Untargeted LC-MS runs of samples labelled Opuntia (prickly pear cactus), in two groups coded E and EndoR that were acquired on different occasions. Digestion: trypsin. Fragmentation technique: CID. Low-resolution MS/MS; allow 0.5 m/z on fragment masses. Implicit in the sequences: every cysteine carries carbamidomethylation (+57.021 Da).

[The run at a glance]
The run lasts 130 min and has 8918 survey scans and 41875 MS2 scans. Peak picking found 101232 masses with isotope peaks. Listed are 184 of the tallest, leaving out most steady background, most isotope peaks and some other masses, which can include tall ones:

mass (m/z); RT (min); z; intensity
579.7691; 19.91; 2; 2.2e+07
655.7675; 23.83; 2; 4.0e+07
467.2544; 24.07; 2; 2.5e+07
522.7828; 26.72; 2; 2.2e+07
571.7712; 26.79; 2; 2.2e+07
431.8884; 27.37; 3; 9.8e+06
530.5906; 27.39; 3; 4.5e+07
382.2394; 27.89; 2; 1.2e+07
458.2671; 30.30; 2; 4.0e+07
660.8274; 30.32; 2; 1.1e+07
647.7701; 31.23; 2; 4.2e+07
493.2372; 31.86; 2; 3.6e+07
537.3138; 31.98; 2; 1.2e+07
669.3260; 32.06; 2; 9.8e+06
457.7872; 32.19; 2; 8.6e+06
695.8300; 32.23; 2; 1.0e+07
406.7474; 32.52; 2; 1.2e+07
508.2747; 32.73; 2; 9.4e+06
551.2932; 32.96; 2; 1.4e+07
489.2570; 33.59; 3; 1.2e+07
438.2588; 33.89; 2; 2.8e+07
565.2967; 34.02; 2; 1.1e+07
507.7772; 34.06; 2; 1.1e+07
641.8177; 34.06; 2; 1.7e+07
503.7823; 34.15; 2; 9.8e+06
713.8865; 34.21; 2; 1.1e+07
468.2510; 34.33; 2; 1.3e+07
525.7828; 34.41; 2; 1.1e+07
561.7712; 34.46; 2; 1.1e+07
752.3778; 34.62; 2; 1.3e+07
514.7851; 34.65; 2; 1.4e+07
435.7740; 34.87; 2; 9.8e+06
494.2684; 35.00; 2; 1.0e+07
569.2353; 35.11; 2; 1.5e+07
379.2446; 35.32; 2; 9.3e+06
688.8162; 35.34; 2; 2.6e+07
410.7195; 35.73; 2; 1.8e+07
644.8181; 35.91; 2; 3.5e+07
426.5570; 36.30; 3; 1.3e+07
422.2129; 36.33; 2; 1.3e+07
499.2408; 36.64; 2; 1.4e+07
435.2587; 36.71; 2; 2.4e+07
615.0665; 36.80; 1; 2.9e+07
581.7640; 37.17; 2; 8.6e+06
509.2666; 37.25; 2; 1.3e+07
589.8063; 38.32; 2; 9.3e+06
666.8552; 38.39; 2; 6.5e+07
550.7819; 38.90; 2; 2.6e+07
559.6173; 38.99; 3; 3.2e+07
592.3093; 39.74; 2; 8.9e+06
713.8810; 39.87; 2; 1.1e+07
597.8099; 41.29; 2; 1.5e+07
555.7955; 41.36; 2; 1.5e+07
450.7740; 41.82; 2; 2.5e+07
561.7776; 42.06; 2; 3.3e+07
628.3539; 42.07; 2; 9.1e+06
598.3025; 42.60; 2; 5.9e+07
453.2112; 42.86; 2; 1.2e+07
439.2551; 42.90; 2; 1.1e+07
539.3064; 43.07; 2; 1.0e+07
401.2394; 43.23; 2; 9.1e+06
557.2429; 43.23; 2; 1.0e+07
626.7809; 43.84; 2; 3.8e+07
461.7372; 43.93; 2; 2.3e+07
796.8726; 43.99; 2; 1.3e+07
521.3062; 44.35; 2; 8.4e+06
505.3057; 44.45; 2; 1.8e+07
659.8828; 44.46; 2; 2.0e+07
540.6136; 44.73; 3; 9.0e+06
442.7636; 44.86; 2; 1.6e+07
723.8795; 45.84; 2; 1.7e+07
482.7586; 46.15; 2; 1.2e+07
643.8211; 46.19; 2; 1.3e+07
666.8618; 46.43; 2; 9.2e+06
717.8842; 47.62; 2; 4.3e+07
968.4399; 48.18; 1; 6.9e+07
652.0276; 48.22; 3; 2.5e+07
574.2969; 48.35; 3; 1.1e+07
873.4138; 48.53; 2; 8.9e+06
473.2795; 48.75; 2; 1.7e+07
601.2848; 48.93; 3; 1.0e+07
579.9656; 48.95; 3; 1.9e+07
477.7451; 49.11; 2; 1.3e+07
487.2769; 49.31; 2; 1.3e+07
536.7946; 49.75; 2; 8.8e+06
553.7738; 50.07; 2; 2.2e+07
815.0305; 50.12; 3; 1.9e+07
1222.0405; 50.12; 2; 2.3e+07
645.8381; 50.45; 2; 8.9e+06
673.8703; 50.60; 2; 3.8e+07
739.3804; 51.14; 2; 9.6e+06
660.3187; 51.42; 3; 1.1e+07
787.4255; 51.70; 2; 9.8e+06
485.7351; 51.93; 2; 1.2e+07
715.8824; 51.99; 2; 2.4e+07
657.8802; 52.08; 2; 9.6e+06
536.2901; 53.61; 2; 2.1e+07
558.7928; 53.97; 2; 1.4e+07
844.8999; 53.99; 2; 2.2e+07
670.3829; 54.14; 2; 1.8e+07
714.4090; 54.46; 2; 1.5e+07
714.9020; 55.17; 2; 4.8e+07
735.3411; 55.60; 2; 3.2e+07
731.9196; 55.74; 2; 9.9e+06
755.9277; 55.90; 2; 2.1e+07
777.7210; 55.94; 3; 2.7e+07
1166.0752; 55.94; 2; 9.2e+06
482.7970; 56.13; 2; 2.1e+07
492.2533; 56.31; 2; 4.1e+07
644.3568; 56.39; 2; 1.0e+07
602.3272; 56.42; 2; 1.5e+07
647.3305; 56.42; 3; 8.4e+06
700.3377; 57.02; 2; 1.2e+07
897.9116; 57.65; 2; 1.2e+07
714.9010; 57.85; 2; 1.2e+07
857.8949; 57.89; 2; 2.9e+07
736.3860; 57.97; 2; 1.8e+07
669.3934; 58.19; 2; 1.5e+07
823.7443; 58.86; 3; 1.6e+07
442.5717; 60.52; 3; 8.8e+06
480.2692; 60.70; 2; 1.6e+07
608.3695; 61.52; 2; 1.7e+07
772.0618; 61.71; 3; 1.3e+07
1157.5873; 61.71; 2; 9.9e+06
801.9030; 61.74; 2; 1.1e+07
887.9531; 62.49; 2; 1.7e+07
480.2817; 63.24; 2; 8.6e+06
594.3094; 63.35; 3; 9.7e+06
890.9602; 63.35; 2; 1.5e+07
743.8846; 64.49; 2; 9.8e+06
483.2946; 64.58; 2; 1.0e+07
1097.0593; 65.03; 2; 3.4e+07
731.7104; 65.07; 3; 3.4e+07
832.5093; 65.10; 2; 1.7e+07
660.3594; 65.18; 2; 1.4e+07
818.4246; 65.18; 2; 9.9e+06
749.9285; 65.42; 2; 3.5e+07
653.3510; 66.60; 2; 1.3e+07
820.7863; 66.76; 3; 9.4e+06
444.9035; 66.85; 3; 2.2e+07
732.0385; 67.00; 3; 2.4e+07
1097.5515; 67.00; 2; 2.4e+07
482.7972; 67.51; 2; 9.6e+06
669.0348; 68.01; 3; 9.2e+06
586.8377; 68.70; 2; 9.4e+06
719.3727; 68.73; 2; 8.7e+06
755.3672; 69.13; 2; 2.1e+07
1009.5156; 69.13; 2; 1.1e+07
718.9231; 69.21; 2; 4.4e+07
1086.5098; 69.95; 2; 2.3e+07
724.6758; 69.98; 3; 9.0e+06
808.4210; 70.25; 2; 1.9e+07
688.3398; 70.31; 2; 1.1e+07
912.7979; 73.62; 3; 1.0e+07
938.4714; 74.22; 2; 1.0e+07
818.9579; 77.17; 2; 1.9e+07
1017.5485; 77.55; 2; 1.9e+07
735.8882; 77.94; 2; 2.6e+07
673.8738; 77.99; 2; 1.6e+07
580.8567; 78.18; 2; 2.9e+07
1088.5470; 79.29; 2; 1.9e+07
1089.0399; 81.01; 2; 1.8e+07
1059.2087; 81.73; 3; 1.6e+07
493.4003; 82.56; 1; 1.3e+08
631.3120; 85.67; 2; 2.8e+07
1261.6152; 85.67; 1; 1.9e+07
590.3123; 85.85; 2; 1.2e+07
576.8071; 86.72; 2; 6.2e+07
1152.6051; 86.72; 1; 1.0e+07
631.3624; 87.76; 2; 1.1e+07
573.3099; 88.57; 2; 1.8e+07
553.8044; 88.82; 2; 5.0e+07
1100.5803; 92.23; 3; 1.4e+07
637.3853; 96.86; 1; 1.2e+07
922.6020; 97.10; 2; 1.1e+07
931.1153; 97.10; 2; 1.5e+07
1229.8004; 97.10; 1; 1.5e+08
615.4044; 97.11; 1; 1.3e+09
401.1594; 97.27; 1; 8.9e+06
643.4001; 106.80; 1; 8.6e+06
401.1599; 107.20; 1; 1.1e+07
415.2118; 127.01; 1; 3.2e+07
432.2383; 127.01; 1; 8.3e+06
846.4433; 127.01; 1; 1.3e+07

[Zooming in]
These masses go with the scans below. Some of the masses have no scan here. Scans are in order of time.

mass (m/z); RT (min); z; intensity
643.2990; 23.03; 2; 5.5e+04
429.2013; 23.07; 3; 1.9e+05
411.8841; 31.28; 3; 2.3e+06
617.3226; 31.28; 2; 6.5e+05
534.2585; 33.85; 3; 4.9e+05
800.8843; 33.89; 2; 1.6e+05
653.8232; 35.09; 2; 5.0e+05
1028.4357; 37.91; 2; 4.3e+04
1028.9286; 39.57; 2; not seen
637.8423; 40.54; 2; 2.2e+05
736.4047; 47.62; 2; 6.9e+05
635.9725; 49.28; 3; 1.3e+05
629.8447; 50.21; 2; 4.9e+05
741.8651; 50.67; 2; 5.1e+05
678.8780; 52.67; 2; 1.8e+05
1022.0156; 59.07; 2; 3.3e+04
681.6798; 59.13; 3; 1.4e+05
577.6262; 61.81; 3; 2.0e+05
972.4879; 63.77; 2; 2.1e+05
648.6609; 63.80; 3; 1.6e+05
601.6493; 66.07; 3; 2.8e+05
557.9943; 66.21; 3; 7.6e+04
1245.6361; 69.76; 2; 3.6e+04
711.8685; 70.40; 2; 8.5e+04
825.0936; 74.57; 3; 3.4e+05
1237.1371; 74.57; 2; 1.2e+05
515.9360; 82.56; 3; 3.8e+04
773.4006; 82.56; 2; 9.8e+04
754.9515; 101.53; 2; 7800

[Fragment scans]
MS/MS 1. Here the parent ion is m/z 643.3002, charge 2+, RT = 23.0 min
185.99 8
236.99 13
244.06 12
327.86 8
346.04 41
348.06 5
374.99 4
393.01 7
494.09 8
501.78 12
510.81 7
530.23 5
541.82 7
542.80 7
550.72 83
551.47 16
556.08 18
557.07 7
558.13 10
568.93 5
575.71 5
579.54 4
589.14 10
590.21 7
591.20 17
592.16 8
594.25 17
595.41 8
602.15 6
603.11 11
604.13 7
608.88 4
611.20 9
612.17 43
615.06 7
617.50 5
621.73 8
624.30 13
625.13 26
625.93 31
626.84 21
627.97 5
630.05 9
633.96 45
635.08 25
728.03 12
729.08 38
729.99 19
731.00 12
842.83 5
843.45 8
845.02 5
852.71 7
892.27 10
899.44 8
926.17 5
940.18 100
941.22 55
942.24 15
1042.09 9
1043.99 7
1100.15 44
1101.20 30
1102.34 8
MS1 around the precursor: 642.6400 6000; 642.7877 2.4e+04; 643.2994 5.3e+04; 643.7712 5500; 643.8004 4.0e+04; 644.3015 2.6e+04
Sequence: GKCPDAYSYPK
Conf.: 95%
Ions assigned:
* 940.18 = y8
* 550.72 = y9^2
* 941.22 = y8 iso1
* 633.96 = parent-18^2
* 1100.15 = y9
* 346.04 = b3
* 1101.20 = y9 iso1
* 244.06 = y2
* 728.03 = y6
* 558.13 = b5
* 1042.09 = b9
* 494.09 = y4
* 327.86 = b3-18
* 185.99 = b2

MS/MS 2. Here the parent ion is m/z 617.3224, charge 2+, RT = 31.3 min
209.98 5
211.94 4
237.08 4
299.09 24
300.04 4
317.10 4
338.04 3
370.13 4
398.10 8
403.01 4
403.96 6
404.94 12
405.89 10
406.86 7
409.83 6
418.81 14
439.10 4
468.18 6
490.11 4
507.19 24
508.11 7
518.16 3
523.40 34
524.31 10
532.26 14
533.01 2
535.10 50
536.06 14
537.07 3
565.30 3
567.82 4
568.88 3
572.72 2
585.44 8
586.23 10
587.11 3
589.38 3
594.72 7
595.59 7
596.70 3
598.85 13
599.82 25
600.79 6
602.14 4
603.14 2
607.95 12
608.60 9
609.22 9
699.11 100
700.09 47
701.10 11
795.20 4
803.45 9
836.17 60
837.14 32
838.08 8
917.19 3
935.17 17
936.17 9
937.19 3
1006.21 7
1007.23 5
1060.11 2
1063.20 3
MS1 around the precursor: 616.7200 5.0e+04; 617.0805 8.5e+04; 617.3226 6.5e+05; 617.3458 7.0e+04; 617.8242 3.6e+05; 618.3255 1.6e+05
Sequence: GLQVHPYTYR
Conf.: 99%
Ions assigned:
* 699.11 = y5
* 836.17 = y6
* 535.10 = b5
* 700.09 = y5 iso1
* 837.14 = y6 iso1
* 299.09 = b3
* 935.17 = y7
* 532.26 = y8^2
* 536.06 = b5 iso1
* 418.81 = y6^2
* 607.95 = parent-18^2
* 936.17 = y7 iso1
* 398.10 = b4
* 468.18 = y7^2
* 370.13 = a4
* 439.10 = y3
* 795.20 = b7
* 602.14 = y4
* 338.04 = y2
* 917.19 = y7-18
* 518.16 = b5-17

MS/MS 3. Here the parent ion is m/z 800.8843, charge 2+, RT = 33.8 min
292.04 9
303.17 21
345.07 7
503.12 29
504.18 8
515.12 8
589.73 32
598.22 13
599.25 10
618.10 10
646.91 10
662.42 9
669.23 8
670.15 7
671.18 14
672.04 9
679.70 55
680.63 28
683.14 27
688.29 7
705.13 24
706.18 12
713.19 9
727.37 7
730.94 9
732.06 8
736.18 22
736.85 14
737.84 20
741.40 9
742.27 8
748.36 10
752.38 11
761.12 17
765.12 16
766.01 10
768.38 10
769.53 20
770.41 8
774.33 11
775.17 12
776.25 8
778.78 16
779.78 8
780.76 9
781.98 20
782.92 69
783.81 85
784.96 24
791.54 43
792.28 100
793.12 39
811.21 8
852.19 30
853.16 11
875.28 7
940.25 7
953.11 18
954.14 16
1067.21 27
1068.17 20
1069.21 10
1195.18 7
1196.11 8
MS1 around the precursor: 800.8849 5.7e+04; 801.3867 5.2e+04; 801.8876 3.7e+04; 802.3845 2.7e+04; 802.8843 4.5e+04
Sequence: ELYQNTFSDAEKR
Conf.: 99%
Ions assigned:
* 679.70 = y11^2
* 791.54 = parent-18^2
* 852.19 = y7
* 503.12 = y4
* 1067.21 = y9
* 705.13 = y6
* 736.18 = y12^2
* 303.17 = y2
* 1068.17 = y9 iso1
* 953.11 = y8
* 598.22 = y10^2
* 706.18 = y6 iso1
* 853.16 = y7 iso1
* 618.10 = y5
* 504.18 = y4 iso1
* 727.37 = y12-18^2
* 688.29 = y6-17
* 1195.18 = y10

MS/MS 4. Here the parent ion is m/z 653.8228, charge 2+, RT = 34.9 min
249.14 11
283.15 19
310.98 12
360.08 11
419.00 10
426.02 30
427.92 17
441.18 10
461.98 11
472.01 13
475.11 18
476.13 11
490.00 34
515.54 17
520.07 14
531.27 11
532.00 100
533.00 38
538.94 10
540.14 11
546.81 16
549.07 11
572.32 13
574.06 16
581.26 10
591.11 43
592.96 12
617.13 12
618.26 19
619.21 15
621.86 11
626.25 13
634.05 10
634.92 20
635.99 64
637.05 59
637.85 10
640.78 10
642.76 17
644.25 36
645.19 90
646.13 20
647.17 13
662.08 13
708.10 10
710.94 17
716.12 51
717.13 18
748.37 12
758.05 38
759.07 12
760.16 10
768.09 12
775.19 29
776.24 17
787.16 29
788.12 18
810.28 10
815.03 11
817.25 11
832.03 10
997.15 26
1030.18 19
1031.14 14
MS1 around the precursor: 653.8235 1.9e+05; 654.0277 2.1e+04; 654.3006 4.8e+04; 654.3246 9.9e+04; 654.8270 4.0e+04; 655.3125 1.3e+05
Sequence: YLNEAALGDANR
Conf.: 99%
Ions assigned:
* 532.00 = y5
* 716.12 = y7
* 591.11 = b5
* 533.00 = y5 iso1
* 775.19 = b7
* 787.16 = y8
* 1030.18 = y10
* 475.11 = y4
* 788.12 = y8 iso1
* 717.13 = y7 iso1
* 776.24 = b7 iso1
* 515.54 = y10^2
* 574.06 = b5-17
* 520.07 = b4
* 1031.14 = y10 iso1
* 662.08 = b6
* 572.32 = y11^2
* 360.08 = y3

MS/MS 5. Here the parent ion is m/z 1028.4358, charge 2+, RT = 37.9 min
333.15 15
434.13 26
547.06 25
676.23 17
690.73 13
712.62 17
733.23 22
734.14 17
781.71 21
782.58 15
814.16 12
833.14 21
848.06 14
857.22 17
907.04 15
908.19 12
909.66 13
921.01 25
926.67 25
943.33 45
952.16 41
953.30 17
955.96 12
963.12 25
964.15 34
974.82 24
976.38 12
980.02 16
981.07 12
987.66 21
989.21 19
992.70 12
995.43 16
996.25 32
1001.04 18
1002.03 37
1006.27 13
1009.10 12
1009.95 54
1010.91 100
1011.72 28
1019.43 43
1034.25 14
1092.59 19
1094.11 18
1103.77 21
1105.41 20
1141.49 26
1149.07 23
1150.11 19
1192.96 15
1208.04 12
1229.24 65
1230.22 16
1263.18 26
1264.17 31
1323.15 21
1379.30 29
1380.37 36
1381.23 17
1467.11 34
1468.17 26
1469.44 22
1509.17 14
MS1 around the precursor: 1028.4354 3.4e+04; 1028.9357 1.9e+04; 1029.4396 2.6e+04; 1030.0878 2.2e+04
Sequence: VASDSEGFNGEDDGELTEGK
Conf.: 99%
Ions assigned:
* 943.33 = y18^2
* 1019.43 = parent-18^2
* 1380.37 = b14
* 964.15 = b10
* 1263.18 = y12
* 434.13 = y4
* 963.12 = y9
* 547.06 = y5
* 1149.07 = y11
* 733.23 = y7
* 1323.15 = b13
* 1150.11 = y11 iso1
* 676.23 = y6
* 1381.23 = b14 iso1
* 907.04 = b9
* 333.15 = y3
* 848.06 = y8
* 1509.17 = b15

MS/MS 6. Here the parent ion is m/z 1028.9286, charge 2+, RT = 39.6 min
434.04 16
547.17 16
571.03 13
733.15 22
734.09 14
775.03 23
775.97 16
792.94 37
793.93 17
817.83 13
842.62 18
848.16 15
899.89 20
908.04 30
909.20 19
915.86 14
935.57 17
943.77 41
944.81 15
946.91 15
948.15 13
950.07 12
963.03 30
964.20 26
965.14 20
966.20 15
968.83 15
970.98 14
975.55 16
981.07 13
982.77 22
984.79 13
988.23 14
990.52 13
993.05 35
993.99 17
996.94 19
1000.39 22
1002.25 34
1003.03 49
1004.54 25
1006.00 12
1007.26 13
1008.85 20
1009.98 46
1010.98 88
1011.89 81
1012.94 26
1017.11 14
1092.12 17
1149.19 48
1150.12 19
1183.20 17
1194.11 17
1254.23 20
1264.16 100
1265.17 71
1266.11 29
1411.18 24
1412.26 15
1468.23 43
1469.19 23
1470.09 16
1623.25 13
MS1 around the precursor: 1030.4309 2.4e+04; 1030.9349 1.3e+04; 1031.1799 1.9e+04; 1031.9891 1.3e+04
Relative to scan 5, the neutral mass is about 0.99 Da heavier. Recurring here: scan 5's y4, y5, y7, y8, y9, y11 and y18^2.
Sequence: VASDSEGFN(deam)GEDDGELTEGK
Conf.: 98%
Ions assigned:
* 1264.16 = y12
* 1265.17 = y12 iso1
* 1149.19 = y11
* 1468.23 = y14
* 943.77 = y18^2
* 792.94 = b8
* 908.04 = b9
* 963.03 = y9
* 1411.18 = y13
* 1469.19 = y14 iso1
* 775.03 = b8-18
* 733.15 = y7
* 909.20 = b9 iso1
* 1150.12 = y11 iso1
* 842.62 = y16^2
* 793.93 = b8 iso1
* 1092.12 = y10
* 547.17 = y5
* 434.04 = y4
* 848.16 = y8
* 946.91 = b10-18
* 1412.26 = y13 iso1
* 734.09 = y7 iso1
* 571.03 = b6-18
* 1623.25 = b16

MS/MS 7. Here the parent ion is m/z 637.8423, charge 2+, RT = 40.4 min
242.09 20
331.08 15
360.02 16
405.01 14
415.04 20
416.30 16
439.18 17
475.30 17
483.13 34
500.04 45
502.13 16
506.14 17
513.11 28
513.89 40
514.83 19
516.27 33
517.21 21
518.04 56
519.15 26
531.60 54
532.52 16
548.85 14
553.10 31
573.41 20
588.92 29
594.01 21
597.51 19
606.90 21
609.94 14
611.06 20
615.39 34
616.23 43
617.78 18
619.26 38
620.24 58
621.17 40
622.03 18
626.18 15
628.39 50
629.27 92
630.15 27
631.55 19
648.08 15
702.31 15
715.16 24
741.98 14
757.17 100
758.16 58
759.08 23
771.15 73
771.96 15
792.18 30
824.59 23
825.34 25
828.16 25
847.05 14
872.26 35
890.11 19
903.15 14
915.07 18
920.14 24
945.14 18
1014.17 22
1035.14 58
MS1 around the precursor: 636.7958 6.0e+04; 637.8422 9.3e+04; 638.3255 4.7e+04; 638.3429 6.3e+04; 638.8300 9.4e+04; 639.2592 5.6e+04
Sequence: VIM(ox)SAPLSGDLR
Conf.: 90%
Ions assigned:
* 757.17 = y7
* 758.16 = y7 iso1
* 518.04 = b5
* 531.60 = y10^2
* 628.39 = parent-18^2
* 500.04 = b5-18
* 872.26 = b9
* 519.15 = b5 iso1
* 828.16 = y8
* 360.02 = b3

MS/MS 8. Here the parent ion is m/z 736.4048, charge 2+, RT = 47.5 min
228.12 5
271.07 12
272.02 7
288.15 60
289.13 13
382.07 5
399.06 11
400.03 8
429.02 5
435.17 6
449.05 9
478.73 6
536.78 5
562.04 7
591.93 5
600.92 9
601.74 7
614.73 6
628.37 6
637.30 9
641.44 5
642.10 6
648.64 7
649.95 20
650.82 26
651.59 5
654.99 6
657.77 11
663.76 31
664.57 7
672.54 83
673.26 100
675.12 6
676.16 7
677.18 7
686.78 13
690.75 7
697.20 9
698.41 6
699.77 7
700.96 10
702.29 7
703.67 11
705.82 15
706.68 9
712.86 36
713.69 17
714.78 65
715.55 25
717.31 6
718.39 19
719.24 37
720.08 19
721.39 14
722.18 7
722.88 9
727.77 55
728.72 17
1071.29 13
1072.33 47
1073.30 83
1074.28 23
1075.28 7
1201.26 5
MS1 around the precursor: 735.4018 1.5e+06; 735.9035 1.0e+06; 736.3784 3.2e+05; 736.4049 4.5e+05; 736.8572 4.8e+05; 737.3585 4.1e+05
Sequence: no reliable match

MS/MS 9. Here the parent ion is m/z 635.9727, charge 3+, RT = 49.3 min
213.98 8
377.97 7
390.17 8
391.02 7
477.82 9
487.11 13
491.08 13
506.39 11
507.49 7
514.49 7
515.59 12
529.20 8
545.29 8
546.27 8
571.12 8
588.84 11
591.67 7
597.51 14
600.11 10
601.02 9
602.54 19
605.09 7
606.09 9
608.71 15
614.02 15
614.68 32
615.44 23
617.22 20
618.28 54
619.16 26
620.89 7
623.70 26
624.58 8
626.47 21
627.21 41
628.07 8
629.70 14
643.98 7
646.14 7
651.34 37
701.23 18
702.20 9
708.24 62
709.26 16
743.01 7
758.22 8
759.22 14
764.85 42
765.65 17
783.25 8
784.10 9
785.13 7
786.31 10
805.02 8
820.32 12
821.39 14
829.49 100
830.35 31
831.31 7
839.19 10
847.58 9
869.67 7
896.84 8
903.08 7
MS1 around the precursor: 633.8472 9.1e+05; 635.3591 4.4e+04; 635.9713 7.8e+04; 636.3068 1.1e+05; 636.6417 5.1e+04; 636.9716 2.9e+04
Sequence: TM(ox)EINPDNGIMEELRK
Conf.: 99%
Ions assigned:
* 829.49 = y14^2
* 708.24 = y12^2
* 764.85 = y13^2
* 651.34 = y11^2
* 602.54 = y15^3 or y10^2
* 491.08 = b4
* 545.29 = y4 or y9^2
* 377.97 = b3
* 605.09 = b5
* 903.08 = y15^2

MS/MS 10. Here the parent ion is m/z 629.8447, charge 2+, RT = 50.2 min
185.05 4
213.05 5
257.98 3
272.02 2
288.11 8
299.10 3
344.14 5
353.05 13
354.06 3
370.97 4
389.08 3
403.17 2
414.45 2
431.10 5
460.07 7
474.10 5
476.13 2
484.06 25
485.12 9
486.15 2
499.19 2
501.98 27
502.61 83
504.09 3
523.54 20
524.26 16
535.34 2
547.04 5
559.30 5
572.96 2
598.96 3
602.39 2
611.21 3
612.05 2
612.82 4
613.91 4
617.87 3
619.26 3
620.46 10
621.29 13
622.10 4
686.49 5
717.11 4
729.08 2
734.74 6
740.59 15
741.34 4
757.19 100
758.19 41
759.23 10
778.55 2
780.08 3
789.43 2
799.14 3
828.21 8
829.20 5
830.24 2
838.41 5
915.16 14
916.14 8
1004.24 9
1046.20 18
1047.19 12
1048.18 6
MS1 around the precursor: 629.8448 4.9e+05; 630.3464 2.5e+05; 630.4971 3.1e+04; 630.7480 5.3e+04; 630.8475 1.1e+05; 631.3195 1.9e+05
Compared with scan 7, the neutral mass is about 16.00 Da lighter. Shared peaks include that scan's y7. Moved by the same mass, divided by the ion's charge: that scan's b3 to 344.14, b5 to 501.98, y10^2 to 523.54.
Sequence: VIMSAPLSGDLR
Conf.: 99%
Ions assigned:
* 757.19 = y7
* 758.19 = y7 iso1
* 501.98 = b5
* 484.06 = b5-18
* 523.54 = y10^2
* 1046.20 = y10
* 915.16 = y9
* 1047.19 = y10 iso1
* 620.46 = parent-18^2
* 485.12 = b5-18 iso1
* 288.11 = y2
* 916.14 = y9 iso1
* 460.07 = y4
* 474.10 = a5
* 547.04 = y5
* 213.05 = b2
* 431.10 = b4
* 344.14 = b3
* 185.05 = a2
* 799.14 = b8
* 598.96 = b6

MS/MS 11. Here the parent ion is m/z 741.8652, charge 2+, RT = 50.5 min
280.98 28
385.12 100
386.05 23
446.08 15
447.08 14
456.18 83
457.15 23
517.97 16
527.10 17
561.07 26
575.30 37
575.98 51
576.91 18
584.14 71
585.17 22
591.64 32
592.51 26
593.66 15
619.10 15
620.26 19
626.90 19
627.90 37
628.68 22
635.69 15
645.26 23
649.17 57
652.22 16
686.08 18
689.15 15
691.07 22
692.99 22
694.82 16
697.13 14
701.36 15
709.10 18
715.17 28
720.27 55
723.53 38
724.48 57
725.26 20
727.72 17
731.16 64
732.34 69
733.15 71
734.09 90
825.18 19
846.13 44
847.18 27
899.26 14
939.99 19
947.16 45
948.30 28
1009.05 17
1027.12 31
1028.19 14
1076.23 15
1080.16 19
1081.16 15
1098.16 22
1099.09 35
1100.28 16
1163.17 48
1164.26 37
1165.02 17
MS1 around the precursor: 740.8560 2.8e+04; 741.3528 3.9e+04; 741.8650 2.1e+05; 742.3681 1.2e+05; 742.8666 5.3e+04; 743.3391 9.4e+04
Sequence: YGVSETDFGAAPLR
Conf.: 99%
Ions assigned:
* 385.12 = y3
* 734.09 = b7-18
* 456.18 = y4
* 584.14 = y6
* 731.16 = y7
* 1163.17 = y11
* 947.16 = y9
* 846.13 = y8
* 1164.26 = y11 iso1
* 1027.12 = b10
* 948.30 = y9 iso1
* 847.18 = y8 iso1
* 457.15 = y4 iso1
* 386.05 = y3 iso1
* 585.17 = y6 iso1
* 1098.16 = b11
* 1080.16 = b11-18
* 527.10 = y5
* 1009.05 = b10-18
* 517.97 = b5-18
* 619.10 = b6-18
* 1081.16 = b11-18 iso1
* 1076.23 = y10
* 1028.19 = b10 iso1
* 899.26 = b8

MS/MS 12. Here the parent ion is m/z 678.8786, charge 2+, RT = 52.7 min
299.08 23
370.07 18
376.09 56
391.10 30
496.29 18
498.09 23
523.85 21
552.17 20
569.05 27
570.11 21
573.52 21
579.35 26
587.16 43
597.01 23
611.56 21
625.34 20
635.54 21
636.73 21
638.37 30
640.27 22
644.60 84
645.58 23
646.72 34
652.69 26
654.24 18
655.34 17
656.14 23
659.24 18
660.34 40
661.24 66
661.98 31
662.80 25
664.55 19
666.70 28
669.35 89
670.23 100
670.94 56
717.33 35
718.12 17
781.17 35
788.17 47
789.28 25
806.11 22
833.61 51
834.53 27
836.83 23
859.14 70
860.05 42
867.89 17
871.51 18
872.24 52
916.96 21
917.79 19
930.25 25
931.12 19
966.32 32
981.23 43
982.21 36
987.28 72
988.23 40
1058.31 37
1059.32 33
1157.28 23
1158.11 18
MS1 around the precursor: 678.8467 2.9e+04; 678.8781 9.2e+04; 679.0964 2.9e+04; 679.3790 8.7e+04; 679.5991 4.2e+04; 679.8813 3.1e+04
Sequence: AQVAGAAADLLSAAK
Conf.: 99%
Ions assigned:
* 987.28 = y11
* 859.14 = y9
* 376.09 = y4
* 788.17 = y8
* 981.23 = b11
* 860.05 = y9 iso1
* 988.23 = y11 iso1
* 1058.31 = y12
* 717.33 = y7
* 569.05 = b7
* 579.35 = y13^2
* 789.28 = y8 iso1
* 930.25 = y10
* 299.08 = b3
* 498.09 = b6
* 1157.28 = y13
* 640.27 = b8
* 552.17 = b7-17
* 931.12 = y10 iso1
* 370.07 = b4
* 1158.11 = y13 iso1

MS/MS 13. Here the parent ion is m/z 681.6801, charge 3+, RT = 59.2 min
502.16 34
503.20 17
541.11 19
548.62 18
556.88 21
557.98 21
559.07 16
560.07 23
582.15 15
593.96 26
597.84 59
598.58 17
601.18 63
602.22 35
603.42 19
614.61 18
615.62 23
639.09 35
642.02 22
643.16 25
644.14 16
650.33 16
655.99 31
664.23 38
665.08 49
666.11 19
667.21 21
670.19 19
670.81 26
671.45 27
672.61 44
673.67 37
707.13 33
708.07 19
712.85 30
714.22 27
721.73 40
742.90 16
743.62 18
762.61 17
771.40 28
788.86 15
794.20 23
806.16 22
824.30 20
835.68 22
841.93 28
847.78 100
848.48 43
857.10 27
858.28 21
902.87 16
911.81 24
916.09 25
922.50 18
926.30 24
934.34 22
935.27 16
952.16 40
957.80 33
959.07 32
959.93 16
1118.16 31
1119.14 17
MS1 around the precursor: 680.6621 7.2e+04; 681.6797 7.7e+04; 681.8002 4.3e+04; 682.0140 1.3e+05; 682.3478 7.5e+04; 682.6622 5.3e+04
Sequence: DPDETEGLKEGASLVEVVR
Conf.: 99%
Ions assigned:
* 601.18 = y5
* 665.08 = b13^2
* 721.73 = b14^2
* 502.16 = y4
* 771.40 = b15^2
* 714.22 = y6
* 857.10 = b8
* 593.96 = y11^2
* 916.09 = y17^2
* 835.68 = b16^2
* 650.33 = y12^2

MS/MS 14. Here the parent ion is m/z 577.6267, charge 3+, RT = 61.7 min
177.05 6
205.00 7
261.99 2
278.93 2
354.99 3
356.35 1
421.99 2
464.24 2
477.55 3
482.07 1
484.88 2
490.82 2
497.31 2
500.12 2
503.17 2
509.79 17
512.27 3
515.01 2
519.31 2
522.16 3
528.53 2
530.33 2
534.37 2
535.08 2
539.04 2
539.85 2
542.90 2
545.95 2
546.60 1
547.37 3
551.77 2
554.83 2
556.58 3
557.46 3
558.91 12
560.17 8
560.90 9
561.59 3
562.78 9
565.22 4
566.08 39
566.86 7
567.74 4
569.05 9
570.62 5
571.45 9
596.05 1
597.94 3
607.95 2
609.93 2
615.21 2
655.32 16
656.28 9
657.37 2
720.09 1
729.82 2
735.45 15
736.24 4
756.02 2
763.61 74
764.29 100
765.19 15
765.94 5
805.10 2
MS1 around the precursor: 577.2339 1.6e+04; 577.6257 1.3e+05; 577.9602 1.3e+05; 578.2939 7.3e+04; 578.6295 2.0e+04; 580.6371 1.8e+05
Sequence: GFGCDTATVVNILAHR
Conf.: 80%
Ions assigned:
* 764.29 = y14^2
* 509.79 = y14^3
* 655.32 = y12^2
* 735.45 = y13^2
* 558.91 = y15^3
* 205.00 = b2
* 177.05 = a2
* 547.37 = y10^2
* 597.94 = y11^2

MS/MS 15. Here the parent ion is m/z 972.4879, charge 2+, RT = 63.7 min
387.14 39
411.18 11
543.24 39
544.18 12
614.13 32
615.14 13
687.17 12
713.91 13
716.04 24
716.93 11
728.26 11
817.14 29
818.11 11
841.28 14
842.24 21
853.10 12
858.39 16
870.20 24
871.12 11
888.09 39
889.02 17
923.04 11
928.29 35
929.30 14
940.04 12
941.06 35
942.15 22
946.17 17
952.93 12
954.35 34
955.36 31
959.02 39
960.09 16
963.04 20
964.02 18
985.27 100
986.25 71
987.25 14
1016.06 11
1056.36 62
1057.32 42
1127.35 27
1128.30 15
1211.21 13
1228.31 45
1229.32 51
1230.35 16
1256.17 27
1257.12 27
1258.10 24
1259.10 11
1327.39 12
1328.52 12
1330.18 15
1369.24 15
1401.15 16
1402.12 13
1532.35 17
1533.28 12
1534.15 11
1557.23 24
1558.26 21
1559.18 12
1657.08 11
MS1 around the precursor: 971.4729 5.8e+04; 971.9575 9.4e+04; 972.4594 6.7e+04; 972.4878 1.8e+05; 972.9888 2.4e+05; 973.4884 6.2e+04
Sequence: ADGDEEVTAAGSNIAGVVLR
Conf.: 99%
Ions assigned:
* 985.27 = y10
* 986.25 = y10 iso1
* 1056.36 = y11
* 1228.31 = y13
* 1057.32 = y11 iso1
* 888.09 = b9
* 959.02 = b10
* 543.24 = y5
* 387.14 = y3
* 928.29 = y9
* 941.06 = b10-18
* 614.13 = y6
* 817.14 = b8
* 1127.35 = y12
* 716.04 = b7
* 870.20 = b9-18
* 942.15 = b10-18 iso1
* 963.04 = parent-18^2
* 889.02 = b9 iso1
* 960.09 = b10 iso1
* 1330.18 = b14
* 1128.30 = y12 iso1
* 929.30 = y9 iso1
* 841.28 = y8
* 615.14 = y6 iso1
* 544.18 = y5 iso1
* 1327.39 = y14
* 1328.52 = y14 iso1
* 716.93 = b7 iso1
* 818.11 = b8 iso1
* 871.12 = b9-18 iso1
* 1016.06 = b11

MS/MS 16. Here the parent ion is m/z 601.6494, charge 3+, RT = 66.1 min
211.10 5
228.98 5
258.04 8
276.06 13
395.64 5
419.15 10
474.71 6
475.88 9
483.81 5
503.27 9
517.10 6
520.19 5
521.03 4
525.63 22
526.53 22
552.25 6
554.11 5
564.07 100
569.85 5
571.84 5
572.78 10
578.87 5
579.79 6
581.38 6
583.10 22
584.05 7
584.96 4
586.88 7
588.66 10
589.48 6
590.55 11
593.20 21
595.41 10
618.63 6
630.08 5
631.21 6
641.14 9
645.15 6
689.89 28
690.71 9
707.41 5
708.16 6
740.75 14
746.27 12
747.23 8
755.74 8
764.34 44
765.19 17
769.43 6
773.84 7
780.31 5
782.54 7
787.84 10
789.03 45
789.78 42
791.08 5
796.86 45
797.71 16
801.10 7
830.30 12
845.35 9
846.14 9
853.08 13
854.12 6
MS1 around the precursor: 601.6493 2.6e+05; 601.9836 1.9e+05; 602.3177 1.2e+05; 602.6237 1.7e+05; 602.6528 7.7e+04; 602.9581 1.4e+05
Sequence: LPHIFQTLGLEYDEK
Conf.: 95%
Ions assigned:
* 564.07 = y14^3
* 796.86 = y13^2
* 764.34 = b13^2
* 276.06 = y2
* 419.15 = b7^2
* 845.35 = y14^2
* 475.88 = b8^2
* 258.04 = y2-18
* 483.81 = y8^2
* 554.11 = y4
* 211.10 = b2

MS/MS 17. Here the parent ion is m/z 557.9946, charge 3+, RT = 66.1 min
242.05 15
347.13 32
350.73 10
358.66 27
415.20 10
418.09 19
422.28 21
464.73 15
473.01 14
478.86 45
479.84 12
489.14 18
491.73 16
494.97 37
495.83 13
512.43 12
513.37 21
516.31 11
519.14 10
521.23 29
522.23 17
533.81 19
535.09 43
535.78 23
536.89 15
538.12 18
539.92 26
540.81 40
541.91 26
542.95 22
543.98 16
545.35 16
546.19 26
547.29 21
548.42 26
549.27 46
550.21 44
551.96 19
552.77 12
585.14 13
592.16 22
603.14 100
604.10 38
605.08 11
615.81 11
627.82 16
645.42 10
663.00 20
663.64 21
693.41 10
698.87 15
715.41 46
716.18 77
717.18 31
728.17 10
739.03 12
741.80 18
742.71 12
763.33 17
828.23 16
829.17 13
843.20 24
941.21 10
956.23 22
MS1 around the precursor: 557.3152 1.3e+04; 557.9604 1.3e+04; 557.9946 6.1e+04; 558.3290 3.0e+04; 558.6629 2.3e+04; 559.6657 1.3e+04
Sequence: LKPEFIDIINAATVK
Conf.: 99%
Ions assigned:
* 603.14 = y6
* 716.18 = y7
* 715.41 = y13^2
* 478.86 = b8^2
* 535.09 = b9^2
* 604.10 = y6 iso1
* 347.13 = y3
* 717.18 = y7 iso1
* 358.66 = y7^2
* 843.20 = b7
* 592.16 = b10^2
* 956.23 = b8
* 422.28 = b7^2
* 418.09 = y4
* 551.96 = parent-18^3
* 489.14 = y5
* 763.33 = b14^2
* 627.82 = b11^2
* 242.05 = b2
* 585.14 = y6-18
* 415.20 = y8^2
* 728.17 = b6

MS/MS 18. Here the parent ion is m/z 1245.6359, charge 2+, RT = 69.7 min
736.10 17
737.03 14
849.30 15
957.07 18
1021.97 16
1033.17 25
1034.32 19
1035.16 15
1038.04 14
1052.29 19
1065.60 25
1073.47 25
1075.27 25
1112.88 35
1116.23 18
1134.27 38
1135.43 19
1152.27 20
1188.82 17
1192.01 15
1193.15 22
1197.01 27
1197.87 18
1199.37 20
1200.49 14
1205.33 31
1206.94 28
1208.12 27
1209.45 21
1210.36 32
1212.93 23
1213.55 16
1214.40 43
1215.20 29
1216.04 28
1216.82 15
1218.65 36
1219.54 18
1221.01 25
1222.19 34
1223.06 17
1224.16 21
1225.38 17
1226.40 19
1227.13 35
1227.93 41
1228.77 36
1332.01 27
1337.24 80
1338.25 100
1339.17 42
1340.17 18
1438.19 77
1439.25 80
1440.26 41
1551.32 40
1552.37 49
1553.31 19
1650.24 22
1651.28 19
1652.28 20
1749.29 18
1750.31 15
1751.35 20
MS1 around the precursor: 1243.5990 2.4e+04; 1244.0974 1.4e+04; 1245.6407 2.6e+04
Sequence: IASAPSNVVVLTPDNFQEVVM(ox)DK picked at isotope +1
Conf.: 55%
Ions assigned:
* 1439.25 = y12 iso1
* 1337.24 = y11
* 1438.19 = y12
* 1551.32 = y13
* 1134.27 = b12-18
* 1033.17 = b11-18
* 1152.27 = b12
* 1135.43 = b12-18 iso1
* 736.10 = y6

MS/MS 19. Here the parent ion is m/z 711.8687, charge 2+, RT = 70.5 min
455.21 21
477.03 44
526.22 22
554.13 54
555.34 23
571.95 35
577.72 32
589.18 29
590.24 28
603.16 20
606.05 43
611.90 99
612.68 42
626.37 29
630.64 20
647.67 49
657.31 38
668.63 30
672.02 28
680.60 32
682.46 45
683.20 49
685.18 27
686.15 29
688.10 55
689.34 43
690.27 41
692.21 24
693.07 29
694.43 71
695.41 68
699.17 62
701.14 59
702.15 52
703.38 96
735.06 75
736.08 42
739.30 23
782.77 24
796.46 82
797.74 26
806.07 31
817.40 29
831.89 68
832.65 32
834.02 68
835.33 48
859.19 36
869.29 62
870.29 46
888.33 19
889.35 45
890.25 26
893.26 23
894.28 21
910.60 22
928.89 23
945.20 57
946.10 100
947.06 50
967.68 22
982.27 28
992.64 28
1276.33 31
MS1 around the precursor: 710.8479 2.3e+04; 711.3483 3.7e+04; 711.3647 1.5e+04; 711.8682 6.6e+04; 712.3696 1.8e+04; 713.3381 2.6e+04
Sequence: SLFQLVEECGLK
Conf.: 99%
Ions assigned:
* 735.06 = y6
* 834.02 = y7
* 688.10 = b6
* 477.03 = y4
* 606.05 = y5
* 736.08 = y6 iso1
* 1276.33 = b11
* 589.18 = b5

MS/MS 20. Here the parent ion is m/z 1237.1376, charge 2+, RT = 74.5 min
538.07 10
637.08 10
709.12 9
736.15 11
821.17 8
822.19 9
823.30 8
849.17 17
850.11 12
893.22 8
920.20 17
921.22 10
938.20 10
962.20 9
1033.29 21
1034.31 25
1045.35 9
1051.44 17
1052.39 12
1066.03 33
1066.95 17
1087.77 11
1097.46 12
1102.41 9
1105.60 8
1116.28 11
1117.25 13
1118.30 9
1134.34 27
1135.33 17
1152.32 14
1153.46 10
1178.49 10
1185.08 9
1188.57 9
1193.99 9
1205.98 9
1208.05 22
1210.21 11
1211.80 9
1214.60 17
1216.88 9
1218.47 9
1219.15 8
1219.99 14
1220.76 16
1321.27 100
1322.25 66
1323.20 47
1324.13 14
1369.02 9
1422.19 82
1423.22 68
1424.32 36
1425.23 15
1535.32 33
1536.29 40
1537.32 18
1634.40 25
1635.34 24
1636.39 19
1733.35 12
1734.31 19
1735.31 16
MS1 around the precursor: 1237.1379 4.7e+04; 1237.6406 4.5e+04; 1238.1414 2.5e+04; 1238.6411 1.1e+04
Sequence: IASAPSNVVVLTPDNFQEVVMDK
Conf.: 90%
Ions assigned:
* 1321.27 = y11
* 1422.19 = y12
* 1423.22 = y12 iso1
* 1322.25 = y11 iso1
* 1066.03 = y19^2
* 1535.32 = y13
* 1134.34 = b12-18
* 1634.40 = y14
* 1034.31 = b11-17
* 1635.34 = y14 iso1
* 1033.29 = b11-18
* 920.20 = b10-18
* 1051.44 = b11
* 1152.32 = b12
* 1052.39 = b11 iso1
* 1153.46 = b12 iso1
* 938.20 = b10
* 822.19 = b9-17
* 821.17 = b9-18

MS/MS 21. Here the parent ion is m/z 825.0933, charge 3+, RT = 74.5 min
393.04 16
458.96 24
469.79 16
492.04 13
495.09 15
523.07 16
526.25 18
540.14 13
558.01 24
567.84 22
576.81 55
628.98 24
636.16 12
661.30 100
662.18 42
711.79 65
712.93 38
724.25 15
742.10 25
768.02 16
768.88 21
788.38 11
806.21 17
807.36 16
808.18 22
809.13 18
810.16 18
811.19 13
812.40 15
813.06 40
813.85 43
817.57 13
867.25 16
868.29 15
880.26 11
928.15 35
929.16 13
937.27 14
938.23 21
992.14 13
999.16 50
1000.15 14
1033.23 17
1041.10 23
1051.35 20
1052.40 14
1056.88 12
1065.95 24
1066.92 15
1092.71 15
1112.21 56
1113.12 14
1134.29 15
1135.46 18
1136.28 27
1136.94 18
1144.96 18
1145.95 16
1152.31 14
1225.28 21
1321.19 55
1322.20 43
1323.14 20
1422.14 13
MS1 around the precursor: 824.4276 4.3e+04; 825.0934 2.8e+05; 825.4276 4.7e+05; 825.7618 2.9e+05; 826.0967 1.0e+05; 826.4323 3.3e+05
Sequence: IASAPSNVVVLTPDNFQEVVMDK
Conf.: 90%
Ions assigned:
* 661.30 = y11^2
* 711.79 = y12^2
* 576.81 = b12^2
* 813.85 = b16^2
* 1065.95 = y19^2
* 1041.10 = b20^2
* 567.84 = b12-18^2
* 1144.96 = y21^2
* 526.25 = b11^2
* 393.04 = y3

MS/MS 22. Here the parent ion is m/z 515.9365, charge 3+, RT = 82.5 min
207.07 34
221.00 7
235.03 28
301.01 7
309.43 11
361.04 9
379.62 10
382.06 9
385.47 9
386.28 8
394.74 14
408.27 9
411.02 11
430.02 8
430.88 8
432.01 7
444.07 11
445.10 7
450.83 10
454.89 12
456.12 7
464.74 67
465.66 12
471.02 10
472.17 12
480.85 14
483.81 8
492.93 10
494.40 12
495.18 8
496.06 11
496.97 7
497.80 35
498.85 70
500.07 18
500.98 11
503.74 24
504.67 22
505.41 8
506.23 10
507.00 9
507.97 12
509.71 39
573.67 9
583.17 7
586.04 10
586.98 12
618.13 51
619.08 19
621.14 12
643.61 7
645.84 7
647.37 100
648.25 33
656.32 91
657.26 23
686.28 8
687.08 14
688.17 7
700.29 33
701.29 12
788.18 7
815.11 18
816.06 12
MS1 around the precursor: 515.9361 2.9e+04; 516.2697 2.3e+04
Sequence: SFFSAFAGLTEQIK
Conf.: 98%
Ions assigned:
* 656.32 = y12^2
* 464.74 = b9^2
* 618.13 = y5
* 509.71 = parent-18^3
* 207.07 = a2
* 700.29 = b13^2
* 235.03 = b2 or b4^2
* 503.74 = y9^2
* 619.08 = y5 iso1
* 815.11 = b8
* 687.08 = b6
* 394.74 = y7^2
* 379.62 = b7^2
* 506.23 = b10-18^2
* 408.27 = b8^2
* 382.06 = b3
* 430.02 = y8^2
* 788.18 = y7
* 688.17 = b6 iso1
* 643.61 = b12^2

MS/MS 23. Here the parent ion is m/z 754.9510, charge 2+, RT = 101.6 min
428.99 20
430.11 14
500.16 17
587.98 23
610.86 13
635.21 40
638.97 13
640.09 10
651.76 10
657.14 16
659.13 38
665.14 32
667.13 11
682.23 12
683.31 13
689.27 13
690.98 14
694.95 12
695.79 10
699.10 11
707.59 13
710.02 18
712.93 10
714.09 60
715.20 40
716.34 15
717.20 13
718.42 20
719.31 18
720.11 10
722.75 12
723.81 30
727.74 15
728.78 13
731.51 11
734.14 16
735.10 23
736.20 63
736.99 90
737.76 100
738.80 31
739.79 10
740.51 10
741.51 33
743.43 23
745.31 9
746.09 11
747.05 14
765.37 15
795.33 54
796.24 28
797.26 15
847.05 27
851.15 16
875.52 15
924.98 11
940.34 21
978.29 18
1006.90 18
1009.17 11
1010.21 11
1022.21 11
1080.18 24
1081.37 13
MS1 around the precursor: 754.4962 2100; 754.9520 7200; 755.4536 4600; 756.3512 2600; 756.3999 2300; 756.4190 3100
Sequence: unknown

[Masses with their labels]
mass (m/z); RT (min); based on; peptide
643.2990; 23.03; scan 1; GKCPDAYSYPK
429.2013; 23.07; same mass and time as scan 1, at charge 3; GKCPDAYSYPK
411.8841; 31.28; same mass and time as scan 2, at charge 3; GLQVHPYTYR
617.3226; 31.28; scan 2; GLQVHPYTYR
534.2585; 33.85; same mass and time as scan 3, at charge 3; ELYQNTFSDAEKR
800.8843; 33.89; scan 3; ELYQNTFSDAEKR
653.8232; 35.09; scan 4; YLNEAALGDANR
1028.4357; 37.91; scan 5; VASDSEGFNGEDDGELTEGK
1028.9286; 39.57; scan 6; VASDSEGFN(deam)GEDDGELTEGK
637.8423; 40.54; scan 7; VIM(ox)SAPLSGDLR
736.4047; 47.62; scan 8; unassigned
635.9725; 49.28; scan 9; TM(ox)EINPDNGIMEELRK
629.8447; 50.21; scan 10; VIMSAPLSGDLR
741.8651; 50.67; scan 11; YGVSETDFGAAPLR
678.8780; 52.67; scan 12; AQVAGAAADLLSAAK
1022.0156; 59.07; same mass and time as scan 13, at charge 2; DPDETEGLKEGASLVEVVR
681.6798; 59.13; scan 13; DPDETEGLKEGASLVEVVR
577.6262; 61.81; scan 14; GFGCDTATVVNILAHR (uncertain)
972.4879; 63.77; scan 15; ADGDEEVTAAGSNIAGVVLR
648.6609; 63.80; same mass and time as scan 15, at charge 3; ADGDEEVTAAGSNIAGVVLR
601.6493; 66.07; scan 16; LPHIFQTLGLEYDEK
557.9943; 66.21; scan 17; LKPEFIDIINAATVK
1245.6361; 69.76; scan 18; IASAPSNVVVLTPDNFQEVVM(ox)DK picked at isotope +1 (uncertain)
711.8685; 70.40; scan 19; SLFQLVEECGLK
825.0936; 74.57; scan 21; IASAPSNVVVLTPDNFQEVVMDK
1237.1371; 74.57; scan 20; IASAPSNVVVLTPDNFQEVVMDK
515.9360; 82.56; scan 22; SFFSAFAGLTEQIK
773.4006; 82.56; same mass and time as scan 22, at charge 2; SFFSAFAGLTEQIK
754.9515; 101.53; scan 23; unassigned